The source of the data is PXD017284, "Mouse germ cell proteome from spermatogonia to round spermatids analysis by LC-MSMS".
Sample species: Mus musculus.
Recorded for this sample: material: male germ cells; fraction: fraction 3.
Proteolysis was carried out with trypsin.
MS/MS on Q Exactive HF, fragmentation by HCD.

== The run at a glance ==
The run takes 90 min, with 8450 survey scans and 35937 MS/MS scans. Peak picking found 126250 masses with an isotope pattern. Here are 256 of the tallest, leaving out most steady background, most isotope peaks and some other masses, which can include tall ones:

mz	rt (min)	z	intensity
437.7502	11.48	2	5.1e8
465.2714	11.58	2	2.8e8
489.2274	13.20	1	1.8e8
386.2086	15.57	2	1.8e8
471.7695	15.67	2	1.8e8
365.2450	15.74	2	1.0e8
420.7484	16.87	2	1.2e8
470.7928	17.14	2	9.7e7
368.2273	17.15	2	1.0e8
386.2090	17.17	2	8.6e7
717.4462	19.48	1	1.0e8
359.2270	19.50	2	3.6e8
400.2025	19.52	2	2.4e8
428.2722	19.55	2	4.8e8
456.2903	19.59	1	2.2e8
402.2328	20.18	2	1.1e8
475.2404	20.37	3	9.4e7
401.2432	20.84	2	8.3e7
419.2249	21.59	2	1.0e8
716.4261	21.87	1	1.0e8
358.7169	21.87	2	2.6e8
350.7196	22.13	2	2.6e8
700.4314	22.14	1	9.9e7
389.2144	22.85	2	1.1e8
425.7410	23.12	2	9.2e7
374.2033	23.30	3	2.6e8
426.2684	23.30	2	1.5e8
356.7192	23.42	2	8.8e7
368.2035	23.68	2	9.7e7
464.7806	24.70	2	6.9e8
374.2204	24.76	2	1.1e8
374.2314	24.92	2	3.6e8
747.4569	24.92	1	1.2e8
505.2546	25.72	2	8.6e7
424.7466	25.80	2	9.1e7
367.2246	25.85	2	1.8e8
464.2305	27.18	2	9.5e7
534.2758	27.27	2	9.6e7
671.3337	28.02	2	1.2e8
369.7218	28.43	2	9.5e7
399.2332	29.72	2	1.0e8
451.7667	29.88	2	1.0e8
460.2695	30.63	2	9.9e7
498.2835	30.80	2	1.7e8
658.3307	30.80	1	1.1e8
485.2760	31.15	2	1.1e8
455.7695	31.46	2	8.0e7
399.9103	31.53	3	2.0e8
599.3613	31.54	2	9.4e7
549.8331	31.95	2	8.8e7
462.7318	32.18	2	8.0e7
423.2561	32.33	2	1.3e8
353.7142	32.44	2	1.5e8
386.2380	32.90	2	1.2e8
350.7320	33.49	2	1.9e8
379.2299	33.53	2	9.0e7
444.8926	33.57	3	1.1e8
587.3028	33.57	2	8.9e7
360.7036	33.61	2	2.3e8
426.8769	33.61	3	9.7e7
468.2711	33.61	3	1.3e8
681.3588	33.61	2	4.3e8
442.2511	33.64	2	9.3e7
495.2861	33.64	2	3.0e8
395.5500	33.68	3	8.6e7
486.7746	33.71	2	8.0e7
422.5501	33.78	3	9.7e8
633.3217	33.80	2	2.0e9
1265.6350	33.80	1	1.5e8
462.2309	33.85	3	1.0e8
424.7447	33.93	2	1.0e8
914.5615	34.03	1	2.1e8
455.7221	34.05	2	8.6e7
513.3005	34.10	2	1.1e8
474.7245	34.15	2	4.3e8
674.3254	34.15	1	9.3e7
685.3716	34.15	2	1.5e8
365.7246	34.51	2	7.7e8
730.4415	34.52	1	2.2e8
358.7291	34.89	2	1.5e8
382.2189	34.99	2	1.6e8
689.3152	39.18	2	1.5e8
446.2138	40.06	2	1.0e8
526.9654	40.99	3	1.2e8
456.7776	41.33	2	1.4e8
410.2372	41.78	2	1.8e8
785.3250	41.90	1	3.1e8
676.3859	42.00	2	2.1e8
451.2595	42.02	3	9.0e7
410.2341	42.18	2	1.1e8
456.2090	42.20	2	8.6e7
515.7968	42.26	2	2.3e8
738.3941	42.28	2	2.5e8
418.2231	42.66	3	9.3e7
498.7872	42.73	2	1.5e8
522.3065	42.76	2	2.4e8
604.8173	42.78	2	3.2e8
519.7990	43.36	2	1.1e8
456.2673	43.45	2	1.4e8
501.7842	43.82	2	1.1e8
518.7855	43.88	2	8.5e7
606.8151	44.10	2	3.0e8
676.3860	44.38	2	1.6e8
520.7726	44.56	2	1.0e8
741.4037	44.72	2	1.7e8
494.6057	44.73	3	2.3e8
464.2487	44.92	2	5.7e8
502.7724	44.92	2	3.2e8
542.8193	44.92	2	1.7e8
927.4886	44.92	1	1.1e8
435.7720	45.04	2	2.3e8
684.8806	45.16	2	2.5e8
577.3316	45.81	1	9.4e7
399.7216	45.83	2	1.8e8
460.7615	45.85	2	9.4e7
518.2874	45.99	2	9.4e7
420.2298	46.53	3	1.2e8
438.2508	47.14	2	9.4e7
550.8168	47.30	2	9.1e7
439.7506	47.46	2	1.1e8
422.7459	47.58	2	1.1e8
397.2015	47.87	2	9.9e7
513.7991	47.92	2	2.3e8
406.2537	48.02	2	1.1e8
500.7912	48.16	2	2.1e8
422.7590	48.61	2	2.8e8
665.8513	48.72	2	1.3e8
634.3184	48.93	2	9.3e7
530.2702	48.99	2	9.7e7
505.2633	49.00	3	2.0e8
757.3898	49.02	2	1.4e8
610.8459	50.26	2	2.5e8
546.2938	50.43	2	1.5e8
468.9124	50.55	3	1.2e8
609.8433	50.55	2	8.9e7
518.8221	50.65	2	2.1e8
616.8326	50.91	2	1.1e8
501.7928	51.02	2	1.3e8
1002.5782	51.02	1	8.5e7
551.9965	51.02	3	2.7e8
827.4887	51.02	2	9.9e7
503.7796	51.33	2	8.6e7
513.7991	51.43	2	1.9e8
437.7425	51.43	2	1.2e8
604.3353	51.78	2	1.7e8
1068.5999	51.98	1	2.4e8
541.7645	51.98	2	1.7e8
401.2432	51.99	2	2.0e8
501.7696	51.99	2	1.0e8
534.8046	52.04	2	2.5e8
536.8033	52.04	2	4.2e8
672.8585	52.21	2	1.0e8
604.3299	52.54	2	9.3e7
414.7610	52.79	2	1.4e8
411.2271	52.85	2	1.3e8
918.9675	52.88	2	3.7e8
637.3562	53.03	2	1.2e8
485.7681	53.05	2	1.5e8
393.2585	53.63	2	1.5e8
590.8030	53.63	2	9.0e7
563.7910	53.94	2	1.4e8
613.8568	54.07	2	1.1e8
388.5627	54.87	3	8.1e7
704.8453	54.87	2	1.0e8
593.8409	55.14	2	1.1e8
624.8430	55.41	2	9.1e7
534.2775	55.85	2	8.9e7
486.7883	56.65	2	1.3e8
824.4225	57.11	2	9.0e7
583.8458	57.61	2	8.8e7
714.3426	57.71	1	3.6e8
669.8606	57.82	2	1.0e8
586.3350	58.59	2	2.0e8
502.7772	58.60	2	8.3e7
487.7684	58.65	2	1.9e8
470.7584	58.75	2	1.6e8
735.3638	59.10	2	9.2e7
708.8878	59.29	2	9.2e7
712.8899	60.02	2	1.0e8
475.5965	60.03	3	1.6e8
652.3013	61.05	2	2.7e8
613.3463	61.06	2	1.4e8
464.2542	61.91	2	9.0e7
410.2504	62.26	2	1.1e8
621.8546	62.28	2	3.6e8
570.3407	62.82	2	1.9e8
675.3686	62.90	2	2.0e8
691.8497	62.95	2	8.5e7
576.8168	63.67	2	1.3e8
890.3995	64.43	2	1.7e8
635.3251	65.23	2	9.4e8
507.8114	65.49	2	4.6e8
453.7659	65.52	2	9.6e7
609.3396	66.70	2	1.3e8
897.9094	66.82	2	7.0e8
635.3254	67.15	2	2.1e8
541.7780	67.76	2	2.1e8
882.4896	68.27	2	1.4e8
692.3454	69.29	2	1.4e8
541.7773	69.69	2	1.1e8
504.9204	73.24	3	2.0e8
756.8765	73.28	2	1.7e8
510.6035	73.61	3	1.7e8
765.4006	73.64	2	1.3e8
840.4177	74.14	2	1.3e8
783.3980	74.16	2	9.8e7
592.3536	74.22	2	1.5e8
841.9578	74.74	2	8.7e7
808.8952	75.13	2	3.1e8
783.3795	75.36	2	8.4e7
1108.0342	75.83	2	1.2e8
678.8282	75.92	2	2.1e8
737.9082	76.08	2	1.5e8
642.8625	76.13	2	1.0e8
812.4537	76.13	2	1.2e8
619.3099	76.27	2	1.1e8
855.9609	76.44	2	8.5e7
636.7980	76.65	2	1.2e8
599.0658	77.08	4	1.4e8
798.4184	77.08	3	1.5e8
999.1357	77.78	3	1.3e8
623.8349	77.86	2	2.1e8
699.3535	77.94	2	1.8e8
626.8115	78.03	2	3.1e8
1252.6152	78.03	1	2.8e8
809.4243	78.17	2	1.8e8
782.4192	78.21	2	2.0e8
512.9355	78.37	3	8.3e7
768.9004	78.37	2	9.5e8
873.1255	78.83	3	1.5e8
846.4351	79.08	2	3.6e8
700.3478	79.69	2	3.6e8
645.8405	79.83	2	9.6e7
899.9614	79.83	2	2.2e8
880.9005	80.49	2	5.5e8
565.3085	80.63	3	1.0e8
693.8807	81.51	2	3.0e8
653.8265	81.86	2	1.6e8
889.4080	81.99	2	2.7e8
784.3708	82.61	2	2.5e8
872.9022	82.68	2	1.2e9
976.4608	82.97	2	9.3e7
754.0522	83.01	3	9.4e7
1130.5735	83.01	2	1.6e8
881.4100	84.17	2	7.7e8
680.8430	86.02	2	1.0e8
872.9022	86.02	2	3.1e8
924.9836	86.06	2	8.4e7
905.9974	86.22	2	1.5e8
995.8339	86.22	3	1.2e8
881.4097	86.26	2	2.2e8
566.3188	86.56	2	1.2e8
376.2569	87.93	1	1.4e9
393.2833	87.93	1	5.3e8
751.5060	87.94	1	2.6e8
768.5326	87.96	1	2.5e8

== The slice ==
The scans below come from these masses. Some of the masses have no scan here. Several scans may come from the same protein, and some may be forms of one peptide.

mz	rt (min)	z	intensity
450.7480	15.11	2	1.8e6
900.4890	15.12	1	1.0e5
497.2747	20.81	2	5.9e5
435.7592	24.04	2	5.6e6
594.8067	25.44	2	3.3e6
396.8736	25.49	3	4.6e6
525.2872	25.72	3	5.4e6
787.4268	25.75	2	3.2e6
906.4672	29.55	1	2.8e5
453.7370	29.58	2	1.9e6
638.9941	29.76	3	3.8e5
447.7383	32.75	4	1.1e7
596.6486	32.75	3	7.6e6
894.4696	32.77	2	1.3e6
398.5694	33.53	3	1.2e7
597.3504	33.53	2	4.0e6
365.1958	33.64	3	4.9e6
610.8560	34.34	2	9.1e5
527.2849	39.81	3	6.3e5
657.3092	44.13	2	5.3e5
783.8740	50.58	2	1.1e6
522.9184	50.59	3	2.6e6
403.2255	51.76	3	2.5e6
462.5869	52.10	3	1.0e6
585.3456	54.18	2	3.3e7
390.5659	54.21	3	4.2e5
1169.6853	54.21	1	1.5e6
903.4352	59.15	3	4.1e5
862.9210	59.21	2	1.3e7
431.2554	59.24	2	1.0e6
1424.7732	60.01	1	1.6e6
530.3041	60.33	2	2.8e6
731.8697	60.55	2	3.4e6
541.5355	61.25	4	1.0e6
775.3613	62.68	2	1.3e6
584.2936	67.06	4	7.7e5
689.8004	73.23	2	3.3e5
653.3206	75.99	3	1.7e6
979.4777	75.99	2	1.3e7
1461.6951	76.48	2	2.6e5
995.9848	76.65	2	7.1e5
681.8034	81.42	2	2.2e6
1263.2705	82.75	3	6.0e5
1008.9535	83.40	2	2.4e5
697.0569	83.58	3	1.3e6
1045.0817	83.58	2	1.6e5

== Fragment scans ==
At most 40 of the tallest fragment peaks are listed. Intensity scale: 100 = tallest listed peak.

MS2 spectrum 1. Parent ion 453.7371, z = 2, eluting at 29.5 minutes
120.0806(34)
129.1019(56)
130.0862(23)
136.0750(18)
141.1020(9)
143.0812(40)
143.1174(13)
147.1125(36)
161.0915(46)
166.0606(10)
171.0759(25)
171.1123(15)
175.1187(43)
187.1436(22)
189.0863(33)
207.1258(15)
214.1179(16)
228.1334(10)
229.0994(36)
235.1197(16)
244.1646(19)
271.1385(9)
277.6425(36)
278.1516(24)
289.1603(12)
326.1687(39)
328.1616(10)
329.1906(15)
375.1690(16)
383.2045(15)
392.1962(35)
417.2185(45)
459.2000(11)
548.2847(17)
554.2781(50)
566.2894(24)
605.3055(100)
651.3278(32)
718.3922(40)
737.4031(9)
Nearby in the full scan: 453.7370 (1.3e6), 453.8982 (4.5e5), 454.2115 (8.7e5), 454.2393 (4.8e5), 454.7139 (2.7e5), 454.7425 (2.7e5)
Rank 1: STLGGVNMK (confident, 99%)
Fragment matches:
m/z 147.1125: y1
m/z 278.1516: y2
m/z 392.1962: y3
m/z 548.2847: y5
m/z 605.3055: y6
m/z 718.3922: y7
m/z 189.0863: b2
m/z 129.1019: y1-H2O
m/z 130.0862: y1-NH3
m/z 375.1690: y3-NH3
m/z 171.0759: b2-H2O
m/z 161.0915: a2
m/z 214.1179: int. GGV
m/z 228.1334: int. LGG
m/z 271.1385: int. GVN
m/z 328.1616: int. GGVN

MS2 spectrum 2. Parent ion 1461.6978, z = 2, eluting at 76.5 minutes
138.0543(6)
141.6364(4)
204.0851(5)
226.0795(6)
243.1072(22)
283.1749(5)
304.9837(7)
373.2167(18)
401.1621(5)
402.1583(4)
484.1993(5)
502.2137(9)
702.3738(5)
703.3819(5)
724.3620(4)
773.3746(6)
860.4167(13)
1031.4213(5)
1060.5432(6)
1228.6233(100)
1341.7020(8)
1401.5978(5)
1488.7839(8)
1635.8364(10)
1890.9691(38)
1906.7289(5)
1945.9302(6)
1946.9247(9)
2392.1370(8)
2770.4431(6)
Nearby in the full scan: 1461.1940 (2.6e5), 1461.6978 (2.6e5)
Rank 1: NQGETPTSDTPGTFFLPASLSANNTPTR as its M+1 isotope (fairly confident, 90%)
Fragment matches:
m/z 373.2167: y3
m/z 860.4167: y8
m/z 1228.6233: y12
m/z 1341.7020: y13
m/z 1488.7839: y14
m/z 1635.8364: y15
m/z 1890.9691: y18
m/z 243.1072: b2
m/z 1031.4213: b10
m/z 226.0795: b2-NH3
m/z 401.1621: int. PTSD
m/z 502.2137: int. PTSDT

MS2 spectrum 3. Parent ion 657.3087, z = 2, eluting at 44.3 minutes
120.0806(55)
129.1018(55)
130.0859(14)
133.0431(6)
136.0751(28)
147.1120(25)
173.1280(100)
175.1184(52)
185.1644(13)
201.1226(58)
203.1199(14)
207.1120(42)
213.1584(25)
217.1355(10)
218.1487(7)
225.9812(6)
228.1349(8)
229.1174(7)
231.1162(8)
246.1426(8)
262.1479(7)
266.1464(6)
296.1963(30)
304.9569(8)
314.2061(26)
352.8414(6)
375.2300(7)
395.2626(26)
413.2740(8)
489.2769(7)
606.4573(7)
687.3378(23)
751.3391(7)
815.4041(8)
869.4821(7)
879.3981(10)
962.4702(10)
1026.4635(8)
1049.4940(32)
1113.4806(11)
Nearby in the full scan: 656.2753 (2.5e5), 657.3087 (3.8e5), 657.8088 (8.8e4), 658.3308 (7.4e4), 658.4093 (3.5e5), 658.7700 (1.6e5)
Rank 1: SLSFQDM(ox)NLSR (confident, 99%)
Fragment matches:
m/z 175.1184: y1
m/z 262.1479: y2
m/z 375.2300: y3
m/z 489.2769: y4
m/z 751.3391: y6
m/z 879.3981: y7
m/z 1026.4635: y8
m/z 201.1226: b2
m/z 687.3378: y6-CH4SO
m/z 962.4702: y8-CH4SO
m/z 1049.4940: y9-CH4SO
m/z 173.1280: a2
m/z 228.1349: int. NL
m/z 120.0806: F immonium

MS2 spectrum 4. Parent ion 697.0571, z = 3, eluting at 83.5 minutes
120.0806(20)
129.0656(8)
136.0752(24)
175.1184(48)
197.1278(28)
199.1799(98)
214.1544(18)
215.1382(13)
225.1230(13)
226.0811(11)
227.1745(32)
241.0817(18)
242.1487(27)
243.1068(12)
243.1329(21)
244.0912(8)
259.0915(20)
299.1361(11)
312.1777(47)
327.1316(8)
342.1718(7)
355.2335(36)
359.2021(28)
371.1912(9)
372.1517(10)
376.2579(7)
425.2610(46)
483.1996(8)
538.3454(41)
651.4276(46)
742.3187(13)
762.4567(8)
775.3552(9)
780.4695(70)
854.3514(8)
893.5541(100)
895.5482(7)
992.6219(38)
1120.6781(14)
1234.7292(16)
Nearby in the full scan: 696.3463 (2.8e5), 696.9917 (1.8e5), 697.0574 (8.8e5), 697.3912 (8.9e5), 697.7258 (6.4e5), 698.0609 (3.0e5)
Rank 1: LLQLEEENQVLELLIHR (confident, 99%)
Fragment matches:
m/z 175.1184: y1
m/z 312.1777: y2
m/z 425.2610: y3
m/z 538.3454: y4
m/z 651.4276: y5
m/z 780.4695: y6
m/z 893.5541: y7
m/z 992.6219: y8
m/z 1120.6781: y9
m/z 1234.7292: y10
m/z 227.1745: b2
m/z 355.2335: b3
m/z 762.4567: y6-H2O
m/z 199.1799: a2
m/z 214.1544: int. LQ-CO
m/z 215.1382: int. LE-CO
m/z 225.1230: int. LE-H2O
m/z 226.0811: int. EN-H2O
m/z 241.0817: int. EE-H2O
m/z 242.1487: int. LQ
m/z 243.1068: int. NQ
m/z 243.1329: int. LE
m/z 244.0912: int. EN
m/z 259.0915: int. EE
m/z 371.1912: int. QLE
m/z 372.1517: int. ENQ

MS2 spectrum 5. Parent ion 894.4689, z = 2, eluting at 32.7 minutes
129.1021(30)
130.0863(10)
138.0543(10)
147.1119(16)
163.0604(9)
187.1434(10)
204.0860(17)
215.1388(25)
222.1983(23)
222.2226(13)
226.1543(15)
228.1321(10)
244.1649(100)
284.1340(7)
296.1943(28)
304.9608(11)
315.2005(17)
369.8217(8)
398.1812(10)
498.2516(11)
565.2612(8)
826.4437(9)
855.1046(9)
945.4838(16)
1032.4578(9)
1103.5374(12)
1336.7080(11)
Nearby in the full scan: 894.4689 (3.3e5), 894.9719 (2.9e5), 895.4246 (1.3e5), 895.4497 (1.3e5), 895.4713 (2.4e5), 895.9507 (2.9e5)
Rank 1: LTVQNSSLHDIQHAPK (fairly confident, 90%)
Fragment matches:
m/z 147.1119: y1
m/z 244.1649: y2
m/z 315.2005: y3
m/z 945.4838: y8
m/z 215.1388: b2
m/z 129.1021: y1-H2O
m/z 130.0863: y1-NH3
m/z 226.1543: y2-H2O
m/z 296.1943: b3-H2O
m/z 187.1434: a2
m/z 228.1321: int. VQ

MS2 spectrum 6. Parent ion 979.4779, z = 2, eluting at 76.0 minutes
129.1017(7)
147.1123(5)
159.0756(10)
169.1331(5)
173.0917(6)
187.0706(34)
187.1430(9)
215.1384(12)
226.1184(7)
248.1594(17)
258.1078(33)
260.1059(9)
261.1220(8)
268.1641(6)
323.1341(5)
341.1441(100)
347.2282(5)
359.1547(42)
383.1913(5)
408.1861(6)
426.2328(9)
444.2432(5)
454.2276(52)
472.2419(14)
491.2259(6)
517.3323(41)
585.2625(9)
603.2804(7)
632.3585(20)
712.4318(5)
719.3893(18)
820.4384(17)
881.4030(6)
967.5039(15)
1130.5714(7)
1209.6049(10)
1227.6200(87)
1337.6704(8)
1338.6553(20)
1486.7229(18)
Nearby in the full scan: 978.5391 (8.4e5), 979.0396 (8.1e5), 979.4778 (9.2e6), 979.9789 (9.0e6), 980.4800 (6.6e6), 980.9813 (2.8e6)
Rank 1: DAATIMQPYFTSNGLVTK as its M+1 isotope (fairly confident, 90%)
Fragment matches:
m/z 147.1123: y1
m/z 248.1594: y2
m/z 347.2282: y3
m/z 517.3323: y5
m/z 187.0706: b2
m/z 258.1078: b3
m/z 359.1547: b4
m/z 472.2419: b5
m/z 603.2804: b6
m/z 129.1017: y1-H2O
m/z 1209.6049: y11-NH3
m/z 1337.6704: y12-NH3
m/z 341.1441: b4-H2O
m/z 454.2276: b5-H2O
m/z 585.2625: b6-H2O
m/z 159.0756: a2
m/z 444.2432: a5
m/z 173.0917: int. AT
m/z 187.1430: int. TI-CO
m/z 215.1384: int. TI
m/z 226.1184: int. QP
m/z 260.1059: int. MQ
m/z 261.1220: int. PY

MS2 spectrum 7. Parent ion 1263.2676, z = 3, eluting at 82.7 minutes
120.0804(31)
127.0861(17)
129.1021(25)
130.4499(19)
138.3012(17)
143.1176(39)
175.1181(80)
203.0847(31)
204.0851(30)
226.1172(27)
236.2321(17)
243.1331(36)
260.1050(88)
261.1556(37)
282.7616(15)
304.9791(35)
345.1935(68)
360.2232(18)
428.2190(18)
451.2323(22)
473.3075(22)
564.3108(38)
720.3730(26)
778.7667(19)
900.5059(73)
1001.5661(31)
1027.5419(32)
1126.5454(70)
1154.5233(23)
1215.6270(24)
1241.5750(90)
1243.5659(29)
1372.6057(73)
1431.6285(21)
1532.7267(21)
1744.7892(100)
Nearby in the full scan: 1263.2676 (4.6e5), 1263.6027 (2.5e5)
Rank 1: KLGLNMGEAIGMSTEELFNDEDLDYTPTSAALVNK as its M+1 isotope (leaning, 80%); else KLGLNMGEAIGMSTEELFN(deam)DEDLDYTPTSAALVNK (doubtful, 5%)
The extra dalton could be deamidation or an isotope peak.
Fragment matches, taking the likeliest candidate:
m/z 261.1556: y2
m/z 360.2232: y3
m/z 473.3075: y4
m/z 900.5059: y9
m/z 1001.5661: y10
m/z 1744.7892: y32++
m/z 1027.5419: b10
m/z 1215.6270: b12
m/z 1532.7267: b15
m/z 129.1021: y1-H2O
m/z 120.0804: F immonium

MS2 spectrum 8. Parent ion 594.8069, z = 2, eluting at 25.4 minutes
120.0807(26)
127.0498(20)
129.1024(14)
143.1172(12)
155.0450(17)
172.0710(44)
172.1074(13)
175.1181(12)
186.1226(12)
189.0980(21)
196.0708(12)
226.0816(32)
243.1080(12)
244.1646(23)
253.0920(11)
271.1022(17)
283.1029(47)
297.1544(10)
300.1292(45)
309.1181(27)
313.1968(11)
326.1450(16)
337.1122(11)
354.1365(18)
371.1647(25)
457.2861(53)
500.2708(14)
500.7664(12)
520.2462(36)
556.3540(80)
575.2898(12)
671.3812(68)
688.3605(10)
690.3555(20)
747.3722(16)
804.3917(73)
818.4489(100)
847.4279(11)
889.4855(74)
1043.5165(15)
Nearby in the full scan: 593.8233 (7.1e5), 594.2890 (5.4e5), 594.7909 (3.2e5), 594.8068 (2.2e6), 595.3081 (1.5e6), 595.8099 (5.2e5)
Rank 1: GNQAFDVGRPK (confident, 99%)
Fragment matches:
m/z 244.1646: y2
m/z 457.2861: y4
m/z 556.3540: y5
m/z 671.3812: y6
m/z 818.4489: y7
m/z 889.4855: y8
m/z 172.0710: b2
m/z 300.1292: b3
m/z 371.1647: b4
m/z 129.1024: y1-H2O
m/z 500.2708: y9-H2O++
m/z 500.7664: y9-NH3++
m/z 155.0450: b2-NH3
m/z 283.1029: b3-NH3
m/z 354.1365: b4-NH3
m/z 243.1080: int. NQ
m/z 313.1968: int. VGR
m/z 120.0807: F immonium

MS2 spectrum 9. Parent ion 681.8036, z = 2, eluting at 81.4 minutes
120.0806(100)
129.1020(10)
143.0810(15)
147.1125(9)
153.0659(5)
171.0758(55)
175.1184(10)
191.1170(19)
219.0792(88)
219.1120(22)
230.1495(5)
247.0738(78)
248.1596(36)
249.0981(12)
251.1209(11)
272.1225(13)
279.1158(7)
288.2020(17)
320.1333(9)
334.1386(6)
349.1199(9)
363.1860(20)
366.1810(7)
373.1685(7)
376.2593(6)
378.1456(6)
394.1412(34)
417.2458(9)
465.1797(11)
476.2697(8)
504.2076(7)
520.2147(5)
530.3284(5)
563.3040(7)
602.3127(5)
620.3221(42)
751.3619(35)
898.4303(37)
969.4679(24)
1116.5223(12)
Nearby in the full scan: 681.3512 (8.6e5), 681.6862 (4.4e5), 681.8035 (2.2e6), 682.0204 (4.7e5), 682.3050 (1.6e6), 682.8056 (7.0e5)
Rank 1: DMFAFMGSLDTK (confident, 99%)
Fragment matches:
m/z 147.1125: y1
m/z 248.1596: y2
m/z 363.1860: y3
m/z 476.2697: y4
m/z 563.3040: y5
m/z 620.3221: y6
m/z 751.3619: y7
m/z 898.4303: y8
m/z 969.4679: y9
m/z 247.0738: b2
m/z 394.1412: b3
m/z 465.1797: b4
m/z 129.1020: y1-H2O
m/z 230.1495: y2-H2O
m/z 602.3127: y6-H2O
m/z 219.0792: a2
m/z 191.1170: int. FA-CO
m/z 219.1120: int. FA
m/z 251.1209: int. MF-CO
m/z 279.1158: int. MF
m/z 366.1810: int. FAF
m/z 373.1685: int. GSLD
m/z 120.0806: F immonium

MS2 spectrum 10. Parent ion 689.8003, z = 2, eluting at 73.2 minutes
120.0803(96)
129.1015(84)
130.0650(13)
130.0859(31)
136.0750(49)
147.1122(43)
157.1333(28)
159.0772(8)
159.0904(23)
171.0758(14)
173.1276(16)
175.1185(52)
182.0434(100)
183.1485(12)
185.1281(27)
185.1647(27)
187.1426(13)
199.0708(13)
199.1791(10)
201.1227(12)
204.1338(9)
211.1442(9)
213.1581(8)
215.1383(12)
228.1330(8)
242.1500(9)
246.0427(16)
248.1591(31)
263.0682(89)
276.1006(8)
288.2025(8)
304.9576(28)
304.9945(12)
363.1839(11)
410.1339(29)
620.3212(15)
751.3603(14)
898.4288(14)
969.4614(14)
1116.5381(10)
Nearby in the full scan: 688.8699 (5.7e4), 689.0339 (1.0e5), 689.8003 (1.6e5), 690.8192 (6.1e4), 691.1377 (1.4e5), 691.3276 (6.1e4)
Relative to scan 9, the neutral mass is about 15.99 Da heavier. Shared peaks include scan 9's y1, y2, y3, y6, y7, y8 and y9. Moved by the same mass: that scan's b2 to 263.0682, b3 to 410.1339.
Rank 1: DM(ox)FAFMGSLDTK (confident, 99%)
Fragment matches:
m/z 147.1122: y1
m/z 248.1591: y2
m/z 363.1839: y3
m/z 620.3212: y6
m/z 751.3603: y7
m/z 898.4288: y8
m/z 969.4614: y9
m/z 1116.5381: y10
m/z 263.0682: b2
m/z 410.1339: b3
m/z 129.1015: y1-H2O
m/z 130.0859: y1-NH3
m/z 199.0708: b2-CH4SO
m/z 276.1006: int. MGS
m/z 120.0803: F immonium

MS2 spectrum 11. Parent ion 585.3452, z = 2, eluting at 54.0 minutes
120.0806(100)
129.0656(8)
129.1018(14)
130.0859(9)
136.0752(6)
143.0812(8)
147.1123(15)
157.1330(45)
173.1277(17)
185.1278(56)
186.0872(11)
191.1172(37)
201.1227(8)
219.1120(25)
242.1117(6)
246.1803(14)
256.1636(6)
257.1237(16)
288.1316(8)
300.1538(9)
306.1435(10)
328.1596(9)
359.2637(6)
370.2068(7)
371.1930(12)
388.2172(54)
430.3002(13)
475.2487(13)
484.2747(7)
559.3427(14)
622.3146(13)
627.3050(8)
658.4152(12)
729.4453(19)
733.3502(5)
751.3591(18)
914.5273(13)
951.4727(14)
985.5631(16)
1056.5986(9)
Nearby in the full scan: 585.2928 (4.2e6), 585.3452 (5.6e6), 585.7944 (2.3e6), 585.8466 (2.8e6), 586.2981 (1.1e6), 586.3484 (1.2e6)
Rank 1: IAAGQAVEAIVK (confident, 99%)
Fragment matches:
m/z 147.1123: y1
m/z 246.1803: y2
m/z 359.2637: y3
m/z 430.3002: y4
m/z 559.3427: y5
m/z 658.4152: y6
m/z 729.4453: y7
m/z 914.5273: y9
m/z 985.5631: y10
m/z 1056.5986: y11
m/z 185.1278: b2
m/z 256.1636: b3
m/z 129.1018: y1-H2O
m/z 130.0859: y1-NH3
m/z 157.1330: a2
m/z 257.1237: int. AGQ
m/z 300.1538: int. AVE
m/z 328.1596: int. AAGQ
m/z 371.1930: int. AVEA
Probably mixed in: FASLEFSPGSK (2+, m/z 585.29): b2 219.1120, b3 306.1435, y4 388.2172, y5 475.2487, y6 622.3146, y7 751.3591, y9 951.4727

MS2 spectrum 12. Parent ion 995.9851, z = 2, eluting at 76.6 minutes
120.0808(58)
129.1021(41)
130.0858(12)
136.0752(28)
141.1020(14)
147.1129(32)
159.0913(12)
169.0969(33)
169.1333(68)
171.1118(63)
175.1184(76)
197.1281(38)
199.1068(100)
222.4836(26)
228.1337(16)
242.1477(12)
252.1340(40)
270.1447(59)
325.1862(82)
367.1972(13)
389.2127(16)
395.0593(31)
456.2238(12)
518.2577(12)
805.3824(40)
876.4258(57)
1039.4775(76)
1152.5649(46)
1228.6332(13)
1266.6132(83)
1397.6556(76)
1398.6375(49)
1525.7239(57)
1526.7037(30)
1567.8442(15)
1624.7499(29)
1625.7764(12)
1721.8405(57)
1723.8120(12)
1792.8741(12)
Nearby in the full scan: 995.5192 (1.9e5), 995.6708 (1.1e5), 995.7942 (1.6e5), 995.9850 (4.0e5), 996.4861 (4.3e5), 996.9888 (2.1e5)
Rank 1: TPAPVQMNLYATWEVDR (confident, 99%)
Fragment matches:
m/z 175.1184: y1
m/z 389.2127: y3
m/z 518.2577: y4
m/z 805.3824: y6
m/z 876.4258: y7
m/z 1039.4775: y8
m/z 1152.5649: y9
m/z 1266.6132: y10
m/z 1397.6556: y11
m/z 1525.7239: y12
m/z 1624.7499: y13
m/z 1721.8405: y14
m/z 1792.8741: y15
m/z 199.1068: b2
m/z 270.1447: b3
m/z 367.1972: b4
m/z 252.1340: b3-H2O
m/z 171.1118: a2
m/z 242.1477: a3
m/z 141.1020: int. PA-CO
m/z 169.0969: int. PA
m/z 169.1333: int. PV-CO
m/z 197.1281: int. PV
m/z 228.1337: int. VQ
m/z 325.1862: int. PVQ
m/z 456.2238: int. PVQM
m/z 136.0752: Y immonium
m/z 159.0913: W immonium

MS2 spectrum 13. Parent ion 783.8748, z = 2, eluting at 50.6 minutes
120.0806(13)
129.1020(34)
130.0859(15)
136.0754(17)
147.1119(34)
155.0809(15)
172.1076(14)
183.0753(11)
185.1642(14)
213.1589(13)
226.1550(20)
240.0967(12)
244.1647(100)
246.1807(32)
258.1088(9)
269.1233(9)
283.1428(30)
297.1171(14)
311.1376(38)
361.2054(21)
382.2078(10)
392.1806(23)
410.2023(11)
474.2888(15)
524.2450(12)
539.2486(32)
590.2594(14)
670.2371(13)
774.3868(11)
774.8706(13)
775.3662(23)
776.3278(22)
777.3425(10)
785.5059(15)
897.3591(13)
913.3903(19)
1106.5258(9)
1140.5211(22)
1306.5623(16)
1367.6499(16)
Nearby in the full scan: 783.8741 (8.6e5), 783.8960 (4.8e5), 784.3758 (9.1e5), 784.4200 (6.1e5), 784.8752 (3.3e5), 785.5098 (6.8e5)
Rank 1: QAGGLGGLHWC(cam)GEPK (confident, 99%)
Fragment matches:
m/z 147.1119: y1
m/z 244.1647: y2
m/z 590.2594: y5
m/z 776.3278: y6
m/z 913.3903: y7
m/z 1140.5211: y10
m/z 1367.6499: y13
m/z 129.1020: y1-H2O
m/z 130.0859: y1-NH3
m/z 226.1550: y2-H2O
m/z 183.0753: b2-NH3
m/z 240.0967: b3-NH3
m/z 297.1171: b4-NH3
m/z 410.2023: b5-NH3
m/z 524.2450: b7-NH3
m/z 774.3868: b9-NH3
m/z 1306.5623: b13-NH3
m/z 172.1076: a2
m/z 774.8706: p-H2O++
m/z 775.3662: p-NH3++

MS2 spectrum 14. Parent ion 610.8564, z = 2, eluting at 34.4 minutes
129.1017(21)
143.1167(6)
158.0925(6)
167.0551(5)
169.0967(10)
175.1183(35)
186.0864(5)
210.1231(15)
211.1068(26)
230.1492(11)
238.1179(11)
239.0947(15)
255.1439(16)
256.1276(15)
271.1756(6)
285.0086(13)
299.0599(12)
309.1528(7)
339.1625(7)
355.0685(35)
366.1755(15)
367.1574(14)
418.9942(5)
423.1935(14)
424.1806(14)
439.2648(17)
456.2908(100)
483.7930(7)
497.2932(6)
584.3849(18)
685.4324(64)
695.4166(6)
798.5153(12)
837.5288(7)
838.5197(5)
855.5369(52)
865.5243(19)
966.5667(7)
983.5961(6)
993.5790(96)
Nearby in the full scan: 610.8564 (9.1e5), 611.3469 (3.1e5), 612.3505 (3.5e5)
Rank 1: KRYDLSVLAR (tentative, 60%)
Fragment matches:
m/z 175.1183: y1
m/z 158.0925: y1-NH3

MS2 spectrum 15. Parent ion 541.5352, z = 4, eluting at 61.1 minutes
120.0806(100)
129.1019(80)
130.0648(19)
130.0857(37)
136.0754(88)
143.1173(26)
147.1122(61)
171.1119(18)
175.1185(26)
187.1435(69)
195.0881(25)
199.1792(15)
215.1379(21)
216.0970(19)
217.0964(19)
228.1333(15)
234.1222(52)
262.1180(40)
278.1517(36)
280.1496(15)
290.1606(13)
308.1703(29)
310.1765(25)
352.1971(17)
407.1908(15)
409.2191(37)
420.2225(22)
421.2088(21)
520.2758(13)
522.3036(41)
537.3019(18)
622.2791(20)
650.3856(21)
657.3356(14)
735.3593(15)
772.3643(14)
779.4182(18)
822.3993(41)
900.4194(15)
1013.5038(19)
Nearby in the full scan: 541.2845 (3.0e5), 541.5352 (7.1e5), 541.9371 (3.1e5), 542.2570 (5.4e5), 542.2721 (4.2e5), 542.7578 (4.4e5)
Rank 1: TIHGIPTSQTLLQDHLEMK as its M+1 isotope (confident, 99%)
Fragment matches:
m/z 147.1122: y1
m/z 278.1517: y2
m/z 407.1908: y3
m/z 520.2758: y4
m/z 657.3356: y5
m/z 772.3643: y6
m/z 900.4194: y7
m/z 1013.5038: y8
m/z 215.1379: b2
m/z 352.1971: b3
m/z 409.2191: b4
m/z 522.3036: b5
m/z 310.1765: b6++
m/z 129.1019: y1-H2O
m/z 130.0857: y1-NH3
m/z 187.1435: a2
m/z 308.1703: int. IHG

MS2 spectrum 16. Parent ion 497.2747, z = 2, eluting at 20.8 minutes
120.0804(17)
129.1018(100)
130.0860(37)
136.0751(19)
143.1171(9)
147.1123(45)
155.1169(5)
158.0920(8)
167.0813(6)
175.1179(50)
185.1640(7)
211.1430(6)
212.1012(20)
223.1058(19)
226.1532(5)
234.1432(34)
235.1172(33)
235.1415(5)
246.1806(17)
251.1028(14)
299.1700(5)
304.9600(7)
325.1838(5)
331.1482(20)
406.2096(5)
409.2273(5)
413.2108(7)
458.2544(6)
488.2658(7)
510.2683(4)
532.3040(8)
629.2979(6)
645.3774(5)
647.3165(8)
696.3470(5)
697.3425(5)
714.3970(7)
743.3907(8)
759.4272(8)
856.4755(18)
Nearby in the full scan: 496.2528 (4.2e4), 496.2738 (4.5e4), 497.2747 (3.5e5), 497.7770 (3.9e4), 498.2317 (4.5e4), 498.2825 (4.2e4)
Rank 1: HPNIQGISK (confident, 99%)
Fragment matches:
m/z 147.1123: y1
m/z 234.1432: y2
m/z 532.3040: y5
m/z 645.3774: y6
m/z 759.4272: y7
m/z 856.4755: y8
m/z 235.1172: b2
m/z 647.3165: b6
m/z 129.1018: y1-H2O
m/z 130.0860: y1-NH3
m/z 331.1482: b3-H2O
m/z 488.2658: p-H2O++
m/z 299.1700: int. IQG
m/z 325.1838: int. PNI
m/z 413.2108: int. NIQG

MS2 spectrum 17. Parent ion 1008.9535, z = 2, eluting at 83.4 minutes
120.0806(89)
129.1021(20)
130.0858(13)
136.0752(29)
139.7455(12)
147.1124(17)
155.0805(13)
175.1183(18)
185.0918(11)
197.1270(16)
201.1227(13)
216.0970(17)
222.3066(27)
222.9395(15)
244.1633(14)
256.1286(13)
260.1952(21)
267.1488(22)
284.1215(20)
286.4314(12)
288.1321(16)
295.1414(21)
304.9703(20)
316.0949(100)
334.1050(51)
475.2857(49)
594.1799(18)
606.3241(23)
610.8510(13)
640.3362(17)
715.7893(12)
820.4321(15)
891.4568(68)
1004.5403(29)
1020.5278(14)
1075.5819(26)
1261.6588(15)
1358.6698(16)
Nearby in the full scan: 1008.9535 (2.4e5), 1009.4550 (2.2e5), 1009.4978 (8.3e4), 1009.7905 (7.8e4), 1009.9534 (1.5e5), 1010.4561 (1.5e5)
Rank 1: EGM(ox)YDGSWALADVMSQLK (confident, 99%)
Fragment matches:
m/z 147.1124: y1
m/z 260.1952: y2
m/z 475.2857: y4
m/z 606.3241: y5
m/z 891.4568: y8
m/z 1004.5403: y9
m/z 1075.5819: y10
m/z 1261.6588: y11
m/z 334.1050: b3
m/z 129.1021: y1-H2O
m/z 130.0858: y1-NH3
m/z 316.0949: b3-H2O
m/z 594.1799: b5-H2O
m/z 216.0970: int. SQ
m/z 136.0752: Y immonium

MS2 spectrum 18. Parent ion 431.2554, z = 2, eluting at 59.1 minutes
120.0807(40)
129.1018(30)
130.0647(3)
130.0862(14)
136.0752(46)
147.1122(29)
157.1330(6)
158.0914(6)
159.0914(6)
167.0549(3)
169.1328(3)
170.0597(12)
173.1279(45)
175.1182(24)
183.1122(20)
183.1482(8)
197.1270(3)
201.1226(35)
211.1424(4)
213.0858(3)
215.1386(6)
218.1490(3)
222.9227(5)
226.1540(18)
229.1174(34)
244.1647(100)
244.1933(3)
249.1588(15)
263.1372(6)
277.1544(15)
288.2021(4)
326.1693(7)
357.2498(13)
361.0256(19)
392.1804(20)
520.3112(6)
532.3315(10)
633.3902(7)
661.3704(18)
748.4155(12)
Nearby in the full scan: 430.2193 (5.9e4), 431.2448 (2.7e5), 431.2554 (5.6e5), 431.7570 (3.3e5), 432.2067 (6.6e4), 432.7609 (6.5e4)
Rank 1: LDLYLPK (confident, 99%)
Fragment matches:
m/z 147.1122: y1
m/z 244.1647: y2
m/z 357.2498: y3
m/z 520.3112: y4
m/z 633.3902: y5
m/z 748.4155: y6
m/z 229.1174: b2
m/z 129.1018: y1-H2O
m/z 130.0862: y1-NH3
m/z 226.1540: y2-H2O
m/z 201.1226: a2
m/z 183.1482: int. LP-CO
m/z 211.1424: int. LP
m/z 249.1588: int. LY-CO
m/z 277.1544: int. LY
m/z 392.1804: int. DLY
m/z 136.0752: Y immonium

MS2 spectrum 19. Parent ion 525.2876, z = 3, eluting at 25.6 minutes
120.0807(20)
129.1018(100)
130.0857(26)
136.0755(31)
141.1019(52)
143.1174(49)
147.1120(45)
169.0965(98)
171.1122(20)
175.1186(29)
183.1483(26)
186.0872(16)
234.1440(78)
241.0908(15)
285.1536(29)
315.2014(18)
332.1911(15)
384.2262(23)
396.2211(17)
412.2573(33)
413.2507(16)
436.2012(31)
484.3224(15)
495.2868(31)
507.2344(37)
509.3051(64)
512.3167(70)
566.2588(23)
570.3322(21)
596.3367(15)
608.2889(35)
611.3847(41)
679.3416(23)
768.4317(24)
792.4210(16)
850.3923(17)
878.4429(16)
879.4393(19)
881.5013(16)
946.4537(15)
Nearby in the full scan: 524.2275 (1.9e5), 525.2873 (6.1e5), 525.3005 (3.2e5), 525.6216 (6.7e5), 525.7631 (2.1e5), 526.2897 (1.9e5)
Rank 1: KVANVVINQTASDSK (confident, 99%)
Fragment matches:
m/z 147.1120: y1
m/z 234.1440: y2
m/z 436.2012: y4
m/z 507.2344: y5
m/z 608.2889: y6
m/z 850.3923: y8
m/z 413.2507: b4
m/z 512.3167: b5
m/z 611.3847: b6
m/z 129.1018: y1-H2O
m/z 130.0857: y1-NH3
m/z 141.1019: b3-H2O++
m/z 396.2211: b4-NH3
m/z 495.2868: b5-NH3
m/z 484.3224: a5
m/z 285.1536: int. VAN

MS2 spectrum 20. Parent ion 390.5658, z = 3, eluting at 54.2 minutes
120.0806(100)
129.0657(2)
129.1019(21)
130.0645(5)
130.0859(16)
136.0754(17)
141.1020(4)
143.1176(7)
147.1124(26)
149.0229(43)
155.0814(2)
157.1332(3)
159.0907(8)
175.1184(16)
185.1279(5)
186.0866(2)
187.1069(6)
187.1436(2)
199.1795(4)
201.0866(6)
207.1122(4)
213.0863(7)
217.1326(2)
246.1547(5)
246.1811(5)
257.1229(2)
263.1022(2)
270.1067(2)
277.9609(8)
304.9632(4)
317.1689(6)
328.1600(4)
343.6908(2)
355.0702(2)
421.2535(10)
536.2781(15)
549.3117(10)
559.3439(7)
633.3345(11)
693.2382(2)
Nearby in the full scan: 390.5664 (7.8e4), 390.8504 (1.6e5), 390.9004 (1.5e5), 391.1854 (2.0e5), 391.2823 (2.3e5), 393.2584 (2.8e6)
The same neutral mass as scan 11, in a different charge state and at about the same time. Shared peaks include scan 11's b2, y1, y2 and y5.
Rank 1: IAAGQAVEAIVK (fairly confident, 90%)
Fragment matches:
m/z 147.1124: y1
m/z 246.1811: y2
m/z 559.3439: y5
m/z 185.1279: b2
m/z 129.1019: y1-H2O
m/z 130.0859: y1-NH3
m/z 157.1332: a2

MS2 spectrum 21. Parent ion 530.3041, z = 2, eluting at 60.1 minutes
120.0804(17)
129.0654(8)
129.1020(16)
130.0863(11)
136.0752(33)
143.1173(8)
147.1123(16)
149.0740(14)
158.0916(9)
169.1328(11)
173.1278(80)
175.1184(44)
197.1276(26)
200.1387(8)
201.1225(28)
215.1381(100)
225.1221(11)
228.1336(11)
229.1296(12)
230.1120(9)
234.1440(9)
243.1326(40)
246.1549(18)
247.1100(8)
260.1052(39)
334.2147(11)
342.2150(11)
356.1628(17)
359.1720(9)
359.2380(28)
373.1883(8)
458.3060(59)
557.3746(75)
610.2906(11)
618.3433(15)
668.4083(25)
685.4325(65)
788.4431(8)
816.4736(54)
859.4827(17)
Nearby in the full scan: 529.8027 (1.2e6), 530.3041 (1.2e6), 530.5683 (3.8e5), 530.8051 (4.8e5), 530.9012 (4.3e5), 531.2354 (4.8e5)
Rank 1: ELMQVVLAR as its M+1 isotope (fairly confident, 90%)
Fragment matches:
m/z 175.1184: y1
m/z 246.1549: y2
m/z 359.2380: y3
m/z 458.3060: y4
m/z 557.3746: y5
m/z 685.4325: y6
m/z 816.4736: y7
m/z 243.1326: b2
m/z 158.0916: y1-NH3
m/z 229.1296: y2-NH3
m/z 342.2150: y3-NH3
m/z 668.4083: y6-NH3
m/z 225.1221: b2-H2O
m/z 356.1628: b3-H2O
m/z 215.1381: a2
m/z 200.1387: int. QV-CO
m/z 228.1336: int. QV
m/z 260.1052: int. MQ
m/z 359.1720: int. MQV
m/z 373.1883: int. LMQ

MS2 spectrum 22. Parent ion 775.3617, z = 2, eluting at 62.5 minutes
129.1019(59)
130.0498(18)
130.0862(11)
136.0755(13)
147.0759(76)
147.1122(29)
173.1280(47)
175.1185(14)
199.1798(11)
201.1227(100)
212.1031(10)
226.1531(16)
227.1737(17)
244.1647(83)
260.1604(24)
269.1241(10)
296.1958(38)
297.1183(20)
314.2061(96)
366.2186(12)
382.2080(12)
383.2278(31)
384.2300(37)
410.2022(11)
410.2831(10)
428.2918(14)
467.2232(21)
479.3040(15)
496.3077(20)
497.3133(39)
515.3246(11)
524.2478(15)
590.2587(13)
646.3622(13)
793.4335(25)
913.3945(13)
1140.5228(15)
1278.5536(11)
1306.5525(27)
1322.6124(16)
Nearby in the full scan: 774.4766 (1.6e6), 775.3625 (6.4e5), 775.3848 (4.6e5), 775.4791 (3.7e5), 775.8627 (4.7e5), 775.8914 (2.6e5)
Compared with scan 13, the neutral mass is about 17.03 Da lighter. Shared peaks include scan 13's y1, y2, y5, y7 and y10.
Rank 1: (pyro)-QAGGLGGLHWC(cam)GEPK (confident, 99%)
Fragment matches:
m/z 147.1122: y1
m/z 244.1647: y2
m/z 590.2587: y5
m/z 913.3945: y7
m/z 1140.5228: y10
m/z 297.1183: b4
m/z 410.2022: b5
m/z 467.2232: b6
m/z 524.2478: b7
m/z 1306.5525: b13
m/z 129.1019: y1-H2O
m/z 130.0862: y1-NH3
m/z 226.1531: y2-H2O
m/z 212.1031: a3
m/z 269.1241: a4
m/z 382.2080: a5

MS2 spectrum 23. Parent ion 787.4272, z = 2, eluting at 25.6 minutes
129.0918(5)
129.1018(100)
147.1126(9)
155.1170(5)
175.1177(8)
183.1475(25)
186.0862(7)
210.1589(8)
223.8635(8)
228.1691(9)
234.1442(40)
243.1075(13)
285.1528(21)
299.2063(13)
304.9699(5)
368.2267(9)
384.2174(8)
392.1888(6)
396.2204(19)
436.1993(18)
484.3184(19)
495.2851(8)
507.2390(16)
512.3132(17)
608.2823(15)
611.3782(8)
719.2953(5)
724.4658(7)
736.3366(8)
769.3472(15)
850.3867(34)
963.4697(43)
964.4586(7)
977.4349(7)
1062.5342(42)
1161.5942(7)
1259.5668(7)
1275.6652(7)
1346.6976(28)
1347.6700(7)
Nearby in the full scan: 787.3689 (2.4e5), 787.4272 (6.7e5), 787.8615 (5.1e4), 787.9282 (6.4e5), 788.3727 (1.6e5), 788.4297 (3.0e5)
Same neutral mass as scan 19, at another charge and at about the same time. Recurring here: scan 19's b5, b6, y1, y2, y4, y5, y6 and y8.
Rank 1: KVANVVINQTASDSK (confident, 99%)
Fragment matches:
m/z 147.1126: y1
m/z 234.1442: y2
m/z 436.1993: y4
m/z 507.2390: y5
m/z 608.2823: y6
m/z 736.3366: y7
m/z 850.3867: y8
m/z 963.4697: y9
m/z 1062.5342: y10
m/z 1161.5942: y11
m/z 1275.6652: y12
m/z 1346.6976: y13
m/z 228.1691: b2
m/z 299.2063: b3
m/z 512.3132: b5
m/z 611.3782: b6
m/z 724.4658: b7
m/z 129.1018: y1-H2O
m/z 210.1589: b2-H2O
m/z 396.2204: b4-NH3
m/z 495.2851: b5-NH3
m/z 484.3184: a5
m/z 186.0862: int. AN
m/z 243.1075: int. NQ
m/z 285.1528: int. VAN

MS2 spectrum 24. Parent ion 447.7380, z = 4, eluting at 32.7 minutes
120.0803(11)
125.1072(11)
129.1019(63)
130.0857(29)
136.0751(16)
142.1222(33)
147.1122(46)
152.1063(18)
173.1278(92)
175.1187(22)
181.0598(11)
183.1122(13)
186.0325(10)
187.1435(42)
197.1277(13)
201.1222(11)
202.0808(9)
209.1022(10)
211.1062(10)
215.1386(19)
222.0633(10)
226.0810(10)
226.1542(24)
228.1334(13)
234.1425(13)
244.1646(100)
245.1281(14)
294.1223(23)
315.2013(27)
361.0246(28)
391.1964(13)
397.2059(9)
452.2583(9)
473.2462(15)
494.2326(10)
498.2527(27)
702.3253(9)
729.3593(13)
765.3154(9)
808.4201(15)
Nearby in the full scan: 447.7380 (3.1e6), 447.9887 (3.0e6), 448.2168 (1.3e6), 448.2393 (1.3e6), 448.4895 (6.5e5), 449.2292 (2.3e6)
The same neutral mass as scan 5, at another charge and at about the same time. Shared peaks include that scan's b2, y1, y2 and y3.
Rank 1: LTVQNSSLHDIQHAPK (fairly confident, 90%)
Fragment matches:
m/z 147.1122: y1
m/z 244.1646: y2
m/z 315.2013: y3
m/z 452.2583: y4
m/z 808.4201: y7
m/z 473.2462: y8++
m/z 215.1386: b2
m/z 129.1019: y1-H2O
m/z 130.0857: y1-NH3
m/z 226.1542: y2-H2O
m/z 729.3593: y13-NH3++
m/z 197.1277: b2-H2O
m/z 187.1435: a2
m/z 494.2326: int. HDIQ

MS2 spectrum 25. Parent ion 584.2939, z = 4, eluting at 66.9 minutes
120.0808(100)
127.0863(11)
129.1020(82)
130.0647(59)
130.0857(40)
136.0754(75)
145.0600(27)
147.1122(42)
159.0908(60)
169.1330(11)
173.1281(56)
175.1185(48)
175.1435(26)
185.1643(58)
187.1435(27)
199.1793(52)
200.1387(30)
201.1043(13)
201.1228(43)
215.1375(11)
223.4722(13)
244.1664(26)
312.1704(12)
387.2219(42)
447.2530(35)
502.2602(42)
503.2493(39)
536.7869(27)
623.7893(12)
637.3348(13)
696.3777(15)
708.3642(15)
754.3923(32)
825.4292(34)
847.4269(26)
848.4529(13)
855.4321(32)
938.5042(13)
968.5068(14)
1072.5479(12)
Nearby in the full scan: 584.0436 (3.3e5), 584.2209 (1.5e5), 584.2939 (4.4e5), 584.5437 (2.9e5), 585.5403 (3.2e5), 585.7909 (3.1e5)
Rank 1: LVEQHGTDDWTLIASHLQNR as its M+1 isotope (tentative, 60%)
Fragment matches:
m/z 175.1185: y1
m/z 754.3923: y6
m/z 825.4292: y7
m/z 938.5042: y8
m/z 855.4321: y15-NH3++
m/z 185.1643: a2
m/z 159.0908: W immonium

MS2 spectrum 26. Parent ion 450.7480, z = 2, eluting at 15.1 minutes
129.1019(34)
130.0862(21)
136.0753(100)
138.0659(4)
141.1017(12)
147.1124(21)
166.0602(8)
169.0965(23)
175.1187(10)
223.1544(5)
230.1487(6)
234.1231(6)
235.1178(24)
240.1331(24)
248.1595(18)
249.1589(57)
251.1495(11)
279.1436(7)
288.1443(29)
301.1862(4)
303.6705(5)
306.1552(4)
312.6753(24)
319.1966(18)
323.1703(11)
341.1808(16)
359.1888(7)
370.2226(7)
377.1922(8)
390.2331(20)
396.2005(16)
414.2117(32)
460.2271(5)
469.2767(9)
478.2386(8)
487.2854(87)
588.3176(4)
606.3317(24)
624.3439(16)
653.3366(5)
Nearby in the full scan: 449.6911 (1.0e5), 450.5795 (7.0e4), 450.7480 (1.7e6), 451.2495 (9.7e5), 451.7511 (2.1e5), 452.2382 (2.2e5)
Rank 1: YIHPAATK (confident, 99%)
Fragment matches:
m/z 147.1124: y1
m/z 248.1595: y2
m/z 319.1966: y3
m/z 390.2331: y4
m/z 487.2854: y5
m/z 624.3439: y6
m/z 312.6753: y6++
m/z 414.2117: b3
m/z 653.3366: b6
m/z 129.1019: y1-H2O
m/z 130.0862: y1-NH3
m/z 230.1487: y2-H2O
m/z 301.1862: y3-H2O
m/z 469.2767: y5-H2O
m/z 606.3317: y6-H2O
m/z 303.6705: y6-H2O++
m/z 396.2005: b3-H2O
m/z 249.1589: a2
m/z 141.1017: int. PA-CO
m/z 169.0965: int. PA
m/z 223.1544: int. IH-CO
m/z 235.1178: int. HP
m/z 240.1331: int. PAA
m/z 251.1495: int. IH
m/z 306.1552: int. HPA
m/z 341.1808: int. PAAT
m/z 377.1922: int. HPAA
m/z 136.0753: Y immonium

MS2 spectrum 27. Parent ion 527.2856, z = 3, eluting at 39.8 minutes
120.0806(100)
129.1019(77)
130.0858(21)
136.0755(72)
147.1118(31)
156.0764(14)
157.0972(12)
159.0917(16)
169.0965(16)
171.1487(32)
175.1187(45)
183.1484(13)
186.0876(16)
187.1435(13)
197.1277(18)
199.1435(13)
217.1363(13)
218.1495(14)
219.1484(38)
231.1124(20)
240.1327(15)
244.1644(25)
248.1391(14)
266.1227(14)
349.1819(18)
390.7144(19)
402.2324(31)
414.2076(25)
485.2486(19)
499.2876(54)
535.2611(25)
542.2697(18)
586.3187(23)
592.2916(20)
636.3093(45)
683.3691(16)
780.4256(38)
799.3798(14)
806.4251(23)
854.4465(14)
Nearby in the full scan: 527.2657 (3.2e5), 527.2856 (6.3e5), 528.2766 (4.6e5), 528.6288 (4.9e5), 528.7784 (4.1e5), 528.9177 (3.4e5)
Rank 1: LYHQPLLESPPASK (fairly confident, 90%)
Fragment matches:
m/z 147.1118: y1
m/z 402.2324: y4
m/z 499.2876: y5
m/z 586.3187: y6
m/z 414.2076: b3
m/z 542.2697: b4
m/z 129.1019: y1-H2O
m/z 130.0858: y1-NH3
m/z 349.1819: y7-H2O++
m/z 136.0755: Y immonium

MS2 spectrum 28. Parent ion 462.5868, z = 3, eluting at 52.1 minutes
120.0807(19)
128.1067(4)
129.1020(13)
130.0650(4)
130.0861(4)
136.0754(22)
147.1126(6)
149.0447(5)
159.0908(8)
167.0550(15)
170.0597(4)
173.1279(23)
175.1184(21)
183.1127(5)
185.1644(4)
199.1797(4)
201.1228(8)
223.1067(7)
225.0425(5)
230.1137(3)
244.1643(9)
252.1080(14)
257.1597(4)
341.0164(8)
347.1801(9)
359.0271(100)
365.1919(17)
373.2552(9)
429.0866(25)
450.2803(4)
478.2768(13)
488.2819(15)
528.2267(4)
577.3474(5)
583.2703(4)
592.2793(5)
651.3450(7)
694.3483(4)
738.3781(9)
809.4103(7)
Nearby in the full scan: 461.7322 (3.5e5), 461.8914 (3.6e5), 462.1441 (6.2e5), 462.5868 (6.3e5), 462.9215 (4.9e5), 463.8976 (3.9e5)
Rank 1: HNLIVASYDVVR (confident, 99%)
Fragment matches:
m/z 175.1184: y1
m/z 373.2552: y3
m/z 488.2819: y4
m/z 651.3450: y5
m/z 738.3781: y6
m/z 809.4103: y7
m/z 252.1080: b2
m/z 365.1919: b3
m/z 478.2768: b4
m/z 577.3474: b5
m/z 257.1597: y2-NH3
m/z 347.1801: b3-H2O
m/z 450.2803: a4
m/z 136.0754: Y immonium

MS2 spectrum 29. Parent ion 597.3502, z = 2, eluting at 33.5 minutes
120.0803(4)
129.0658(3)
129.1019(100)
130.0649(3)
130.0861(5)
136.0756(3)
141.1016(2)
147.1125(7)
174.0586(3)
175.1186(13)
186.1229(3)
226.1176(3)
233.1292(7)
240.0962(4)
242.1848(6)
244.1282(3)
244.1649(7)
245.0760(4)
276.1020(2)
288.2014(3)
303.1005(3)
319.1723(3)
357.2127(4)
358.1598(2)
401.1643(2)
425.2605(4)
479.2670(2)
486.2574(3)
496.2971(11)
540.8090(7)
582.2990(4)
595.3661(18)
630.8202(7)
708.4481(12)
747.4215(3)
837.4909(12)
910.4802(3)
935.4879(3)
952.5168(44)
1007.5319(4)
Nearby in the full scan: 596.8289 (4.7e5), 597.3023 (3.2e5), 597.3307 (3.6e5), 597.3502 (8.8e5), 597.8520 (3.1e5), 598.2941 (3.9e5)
Rank 1: LKDEIVAHLR (confident, 99%)
Fragment matches:
m/z 175.1186: y1
m/z 288.2014: y2
m/z 425.2605: y3
m/z 496.2971: y4
m/z 595.3661: y5
m/z 708.4481: y6
m/z 837.4909: y7
m/z 952.5168: y8
m/z 540.8090: y9++
m/z 242.1848: b2
m/z 357.2127: b3
m/z 486.2574: b4
m/z 479.2670: y4-NH3
m/z 935.4879: y8-NH3
m/z 244.1282: int. KD
m/z 245.0760: int. DE
m/z 358.1598: int. DEI

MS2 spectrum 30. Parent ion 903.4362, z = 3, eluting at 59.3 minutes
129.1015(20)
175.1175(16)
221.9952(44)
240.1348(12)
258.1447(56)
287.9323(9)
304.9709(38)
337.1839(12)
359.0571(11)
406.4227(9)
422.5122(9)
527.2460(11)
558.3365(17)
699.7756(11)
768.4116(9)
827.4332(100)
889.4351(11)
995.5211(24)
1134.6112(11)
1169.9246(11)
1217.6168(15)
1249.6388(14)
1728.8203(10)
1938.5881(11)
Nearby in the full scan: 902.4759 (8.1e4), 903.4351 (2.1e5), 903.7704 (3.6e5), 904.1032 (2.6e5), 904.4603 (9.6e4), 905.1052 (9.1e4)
Rank 1: SGLLGQM(ox)NNPSTSGVN(deam)GHLPGDALAAGR (fairly confident, 90%)
Fragment matches:
m/z 175.1175: y1
m/z 558.3365: y6
m/z 337.1839: y7++
m/z 827.4332: y9
m/z 1134.6112: y12
m/z 1249.6388: y13
m/z 889.4351: y19++
m/z 258.1447: b3
m/z 240.1348: b3-H2O

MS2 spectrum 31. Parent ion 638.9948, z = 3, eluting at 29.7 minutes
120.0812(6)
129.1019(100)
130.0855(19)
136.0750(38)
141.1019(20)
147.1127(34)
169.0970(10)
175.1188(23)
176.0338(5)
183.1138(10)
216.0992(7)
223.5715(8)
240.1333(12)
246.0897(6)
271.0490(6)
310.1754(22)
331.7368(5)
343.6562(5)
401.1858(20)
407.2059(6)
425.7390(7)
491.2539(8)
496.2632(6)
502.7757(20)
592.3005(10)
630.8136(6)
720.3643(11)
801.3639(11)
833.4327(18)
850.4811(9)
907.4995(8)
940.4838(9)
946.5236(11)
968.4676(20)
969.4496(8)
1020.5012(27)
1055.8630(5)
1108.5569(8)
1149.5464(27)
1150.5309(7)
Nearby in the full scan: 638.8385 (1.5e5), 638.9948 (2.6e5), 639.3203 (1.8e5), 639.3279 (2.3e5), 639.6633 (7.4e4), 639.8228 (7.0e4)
Rank 1: LSDHPHNPALLQTTNTR (fairly confident, 90%)
Fragment matches:
m/z 175.1188: y1
m/z 491.2539: y4
m/z 592.3005: y5
m/z 720.3643: y6
m/z 833.4327: y7
m/z 946.5236: y8
m/z 801.3639: b7
m/z 401.1858: b7++
m/z 969.4496: b9
m/z 183.1138: b2-H2O

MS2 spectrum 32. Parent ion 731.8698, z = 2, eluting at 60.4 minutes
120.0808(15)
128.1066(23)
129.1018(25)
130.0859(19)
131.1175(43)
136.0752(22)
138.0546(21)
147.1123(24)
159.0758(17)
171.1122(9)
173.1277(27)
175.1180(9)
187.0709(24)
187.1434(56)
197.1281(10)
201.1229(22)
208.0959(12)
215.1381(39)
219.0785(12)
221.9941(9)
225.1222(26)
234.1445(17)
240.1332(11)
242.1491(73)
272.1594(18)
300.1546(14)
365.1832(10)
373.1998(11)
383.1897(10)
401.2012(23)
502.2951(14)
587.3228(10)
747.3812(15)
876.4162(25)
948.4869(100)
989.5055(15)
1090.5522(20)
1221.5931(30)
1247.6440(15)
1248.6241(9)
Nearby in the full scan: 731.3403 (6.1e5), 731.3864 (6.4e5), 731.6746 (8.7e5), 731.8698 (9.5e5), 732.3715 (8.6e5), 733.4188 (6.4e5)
Rank 1: LQMTIENMNQLK (confident, 99%)
Fragment matches:
m/z 147.1123: y1
m/z 502.2951: y4
m/z 747.3812: y6
m/z 876.4162: y7
m/z 989.5055: y8
m/z 1090.5522: y9
m/z 1221.5931: y10
m/z 242.1491: b2
m/z 587.3228: b5
m/z 129.1018: y1-H2O
m/z 130.0859: y1-NH3
m/z 225.1222: b2-NH3

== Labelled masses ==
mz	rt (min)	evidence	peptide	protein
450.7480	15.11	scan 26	YIHPAATK	Ppil2
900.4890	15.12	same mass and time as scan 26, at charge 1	YIHPAATK	Ppil2
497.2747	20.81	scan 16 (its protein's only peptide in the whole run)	HPNIQGISK	Poln (rests on one peptide)
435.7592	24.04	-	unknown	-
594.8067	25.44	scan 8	GNQAFDVGRPK	Igf2r
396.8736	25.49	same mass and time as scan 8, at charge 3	GNQAFDVGRPK	Igf2r
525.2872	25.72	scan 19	KVANVVINQTASDSK	Btaf1
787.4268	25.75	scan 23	KVANVVINQTASDSK	Btaf1
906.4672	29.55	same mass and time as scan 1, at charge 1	STLGGVNMK	Shcbp1l
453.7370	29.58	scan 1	STLGGVNMK	Shcbp1l
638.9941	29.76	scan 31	LSDHPHNPALLQTTNTR	Talpid3
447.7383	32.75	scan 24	LTVQNSSLHDIQHAPK	Btaf1
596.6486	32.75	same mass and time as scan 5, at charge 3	LTVQNSSLHDIQHAPK	Btaf1
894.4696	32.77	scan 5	LTVQNSSLHDIQHAPK	Btaf1
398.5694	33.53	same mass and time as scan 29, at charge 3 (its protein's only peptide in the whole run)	LKDEIVAHLR	Ndufaf1 (rests on one peptide)
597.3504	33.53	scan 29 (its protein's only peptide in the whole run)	LKDEIVAHLR	Ndufaf1 (rests on one peptide)
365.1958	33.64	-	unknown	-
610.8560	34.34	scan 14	KRYDLSVLAR (uncertain)	Igf2r, if the peptide is right
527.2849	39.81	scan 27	LYHQPLLESPPASK	Talpid3
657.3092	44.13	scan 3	SLSFQDM(ox)NLSR	Ddx27
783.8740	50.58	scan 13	QAGGLGGLHWC(cam)GEPK	Mcmbp
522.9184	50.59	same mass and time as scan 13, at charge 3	QAGGLGGLHWC(cam)GEPK	Mcmbp
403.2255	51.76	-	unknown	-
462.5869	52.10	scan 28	HNLIVASYDVVR	Btaf1
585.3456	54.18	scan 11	IAAGQAVEAIVK	Btaf1
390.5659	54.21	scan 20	IAAGQAVEAIVK	Btaf1
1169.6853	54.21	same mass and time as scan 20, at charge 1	IAAGQAVEAIVK	Btaf1
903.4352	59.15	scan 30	SGLLGQM(ox)NNPSTSGVN(deam)GHLPGDALAAGR	Med4
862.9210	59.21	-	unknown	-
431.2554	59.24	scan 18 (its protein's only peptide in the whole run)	LDLYLPK	Serpina5 (rests on one peptide)
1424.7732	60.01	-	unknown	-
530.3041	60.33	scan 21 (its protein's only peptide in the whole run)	ELMQVVLAR as its M+1 isotope	Ap1s1 (rests on one peptide)
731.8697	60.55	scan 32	LQMTIENMNQLK	Mcmbp
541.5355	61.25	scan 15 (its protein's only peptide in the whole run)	TIHGIPTSQTLLQDHLEMK as its M+1 isotope	Nusap1 (rests on one peptide)
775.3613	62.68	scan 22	(pyro)-QAGGLGGLHWC(cam)GEPK	Mcmbp
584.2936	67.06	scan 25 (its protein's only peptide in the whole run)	LVEQHGTDDWTLIASHLQNR as its M+1 isotope (uncertain)	Mybl1, if the peptide is right (rests on one peptide)
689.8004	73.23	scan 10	DM(ox)FAFMGSLDTK	Babam1
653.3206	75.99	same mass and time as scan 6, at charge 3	DAATIMQPYFTSNGLVTK as its M+1 isotope	Dync1h1
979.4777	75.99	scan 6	DAATIMQPYFTSNGLVTK as its M+1 isotope	Dync1h1
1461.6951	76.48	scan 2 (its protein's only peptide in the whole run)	NQGETPTSDTPGTFFLPASLSANNTPTR as its M+1 isotope	Cdc23 (rests on one peptide)
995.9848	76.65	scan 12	TPAPVQMNLYATWEVDR	Pacs1
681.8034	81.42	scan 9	DMFAFMGSLDTK	Babam1
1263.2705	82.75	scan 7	KLGLNMGEAIGMSTEELFNDEDLDYTPTSAALVNK as its M+1 isotope (uncertain)	Btaf1
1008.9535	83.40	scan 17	EGM(ox)YDGSWALADVMSQLK	Ddx27
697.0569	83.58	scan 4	LLQLEEENQVLELLIHR	Med4
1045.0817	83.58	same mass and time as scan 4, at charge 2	LLQLEEENQVLELLIHR	Med4

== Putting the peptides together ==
- Scans 3 and 17: 2 peptides of Probable ATP-dependent RNA helicase DDX27 (Ddx27, Q921N6). These scans cover residues 61-78 and 183-193 of its 760 residues.
- Scans 4 and 30: 2 peptides of Mediator of RNA polymerase II transcription subunit 4 (Med4, Q9CQA5). These scans cover residues 56-72 and 184-211 of its 270 residues.
- Scans 5, 7, 11, 19, 20, 23, 24 and 28: 5 peptides of B-TFIID TATA-box binding protein associated factor 1 (Btaf1, E9QAE3). These scans cover residues 60-71, 151-185, 247-261, 1375-1386 and 1599-1614 of its 1848 residues.
- Scans 13, 22 and 32: 2 peptides of Mini-chromosome maintenance complex-binding protein (Mcmbp, Q8R3C0). These scans cover residues 190-204 and 420-431 of its 642 residues.
- Scans 27 and 31: 2 peptides of Protein TALPID3 (Talpid3, E9PV87). These scans cover residues 76-89 and 468-484 of its 1520 residues.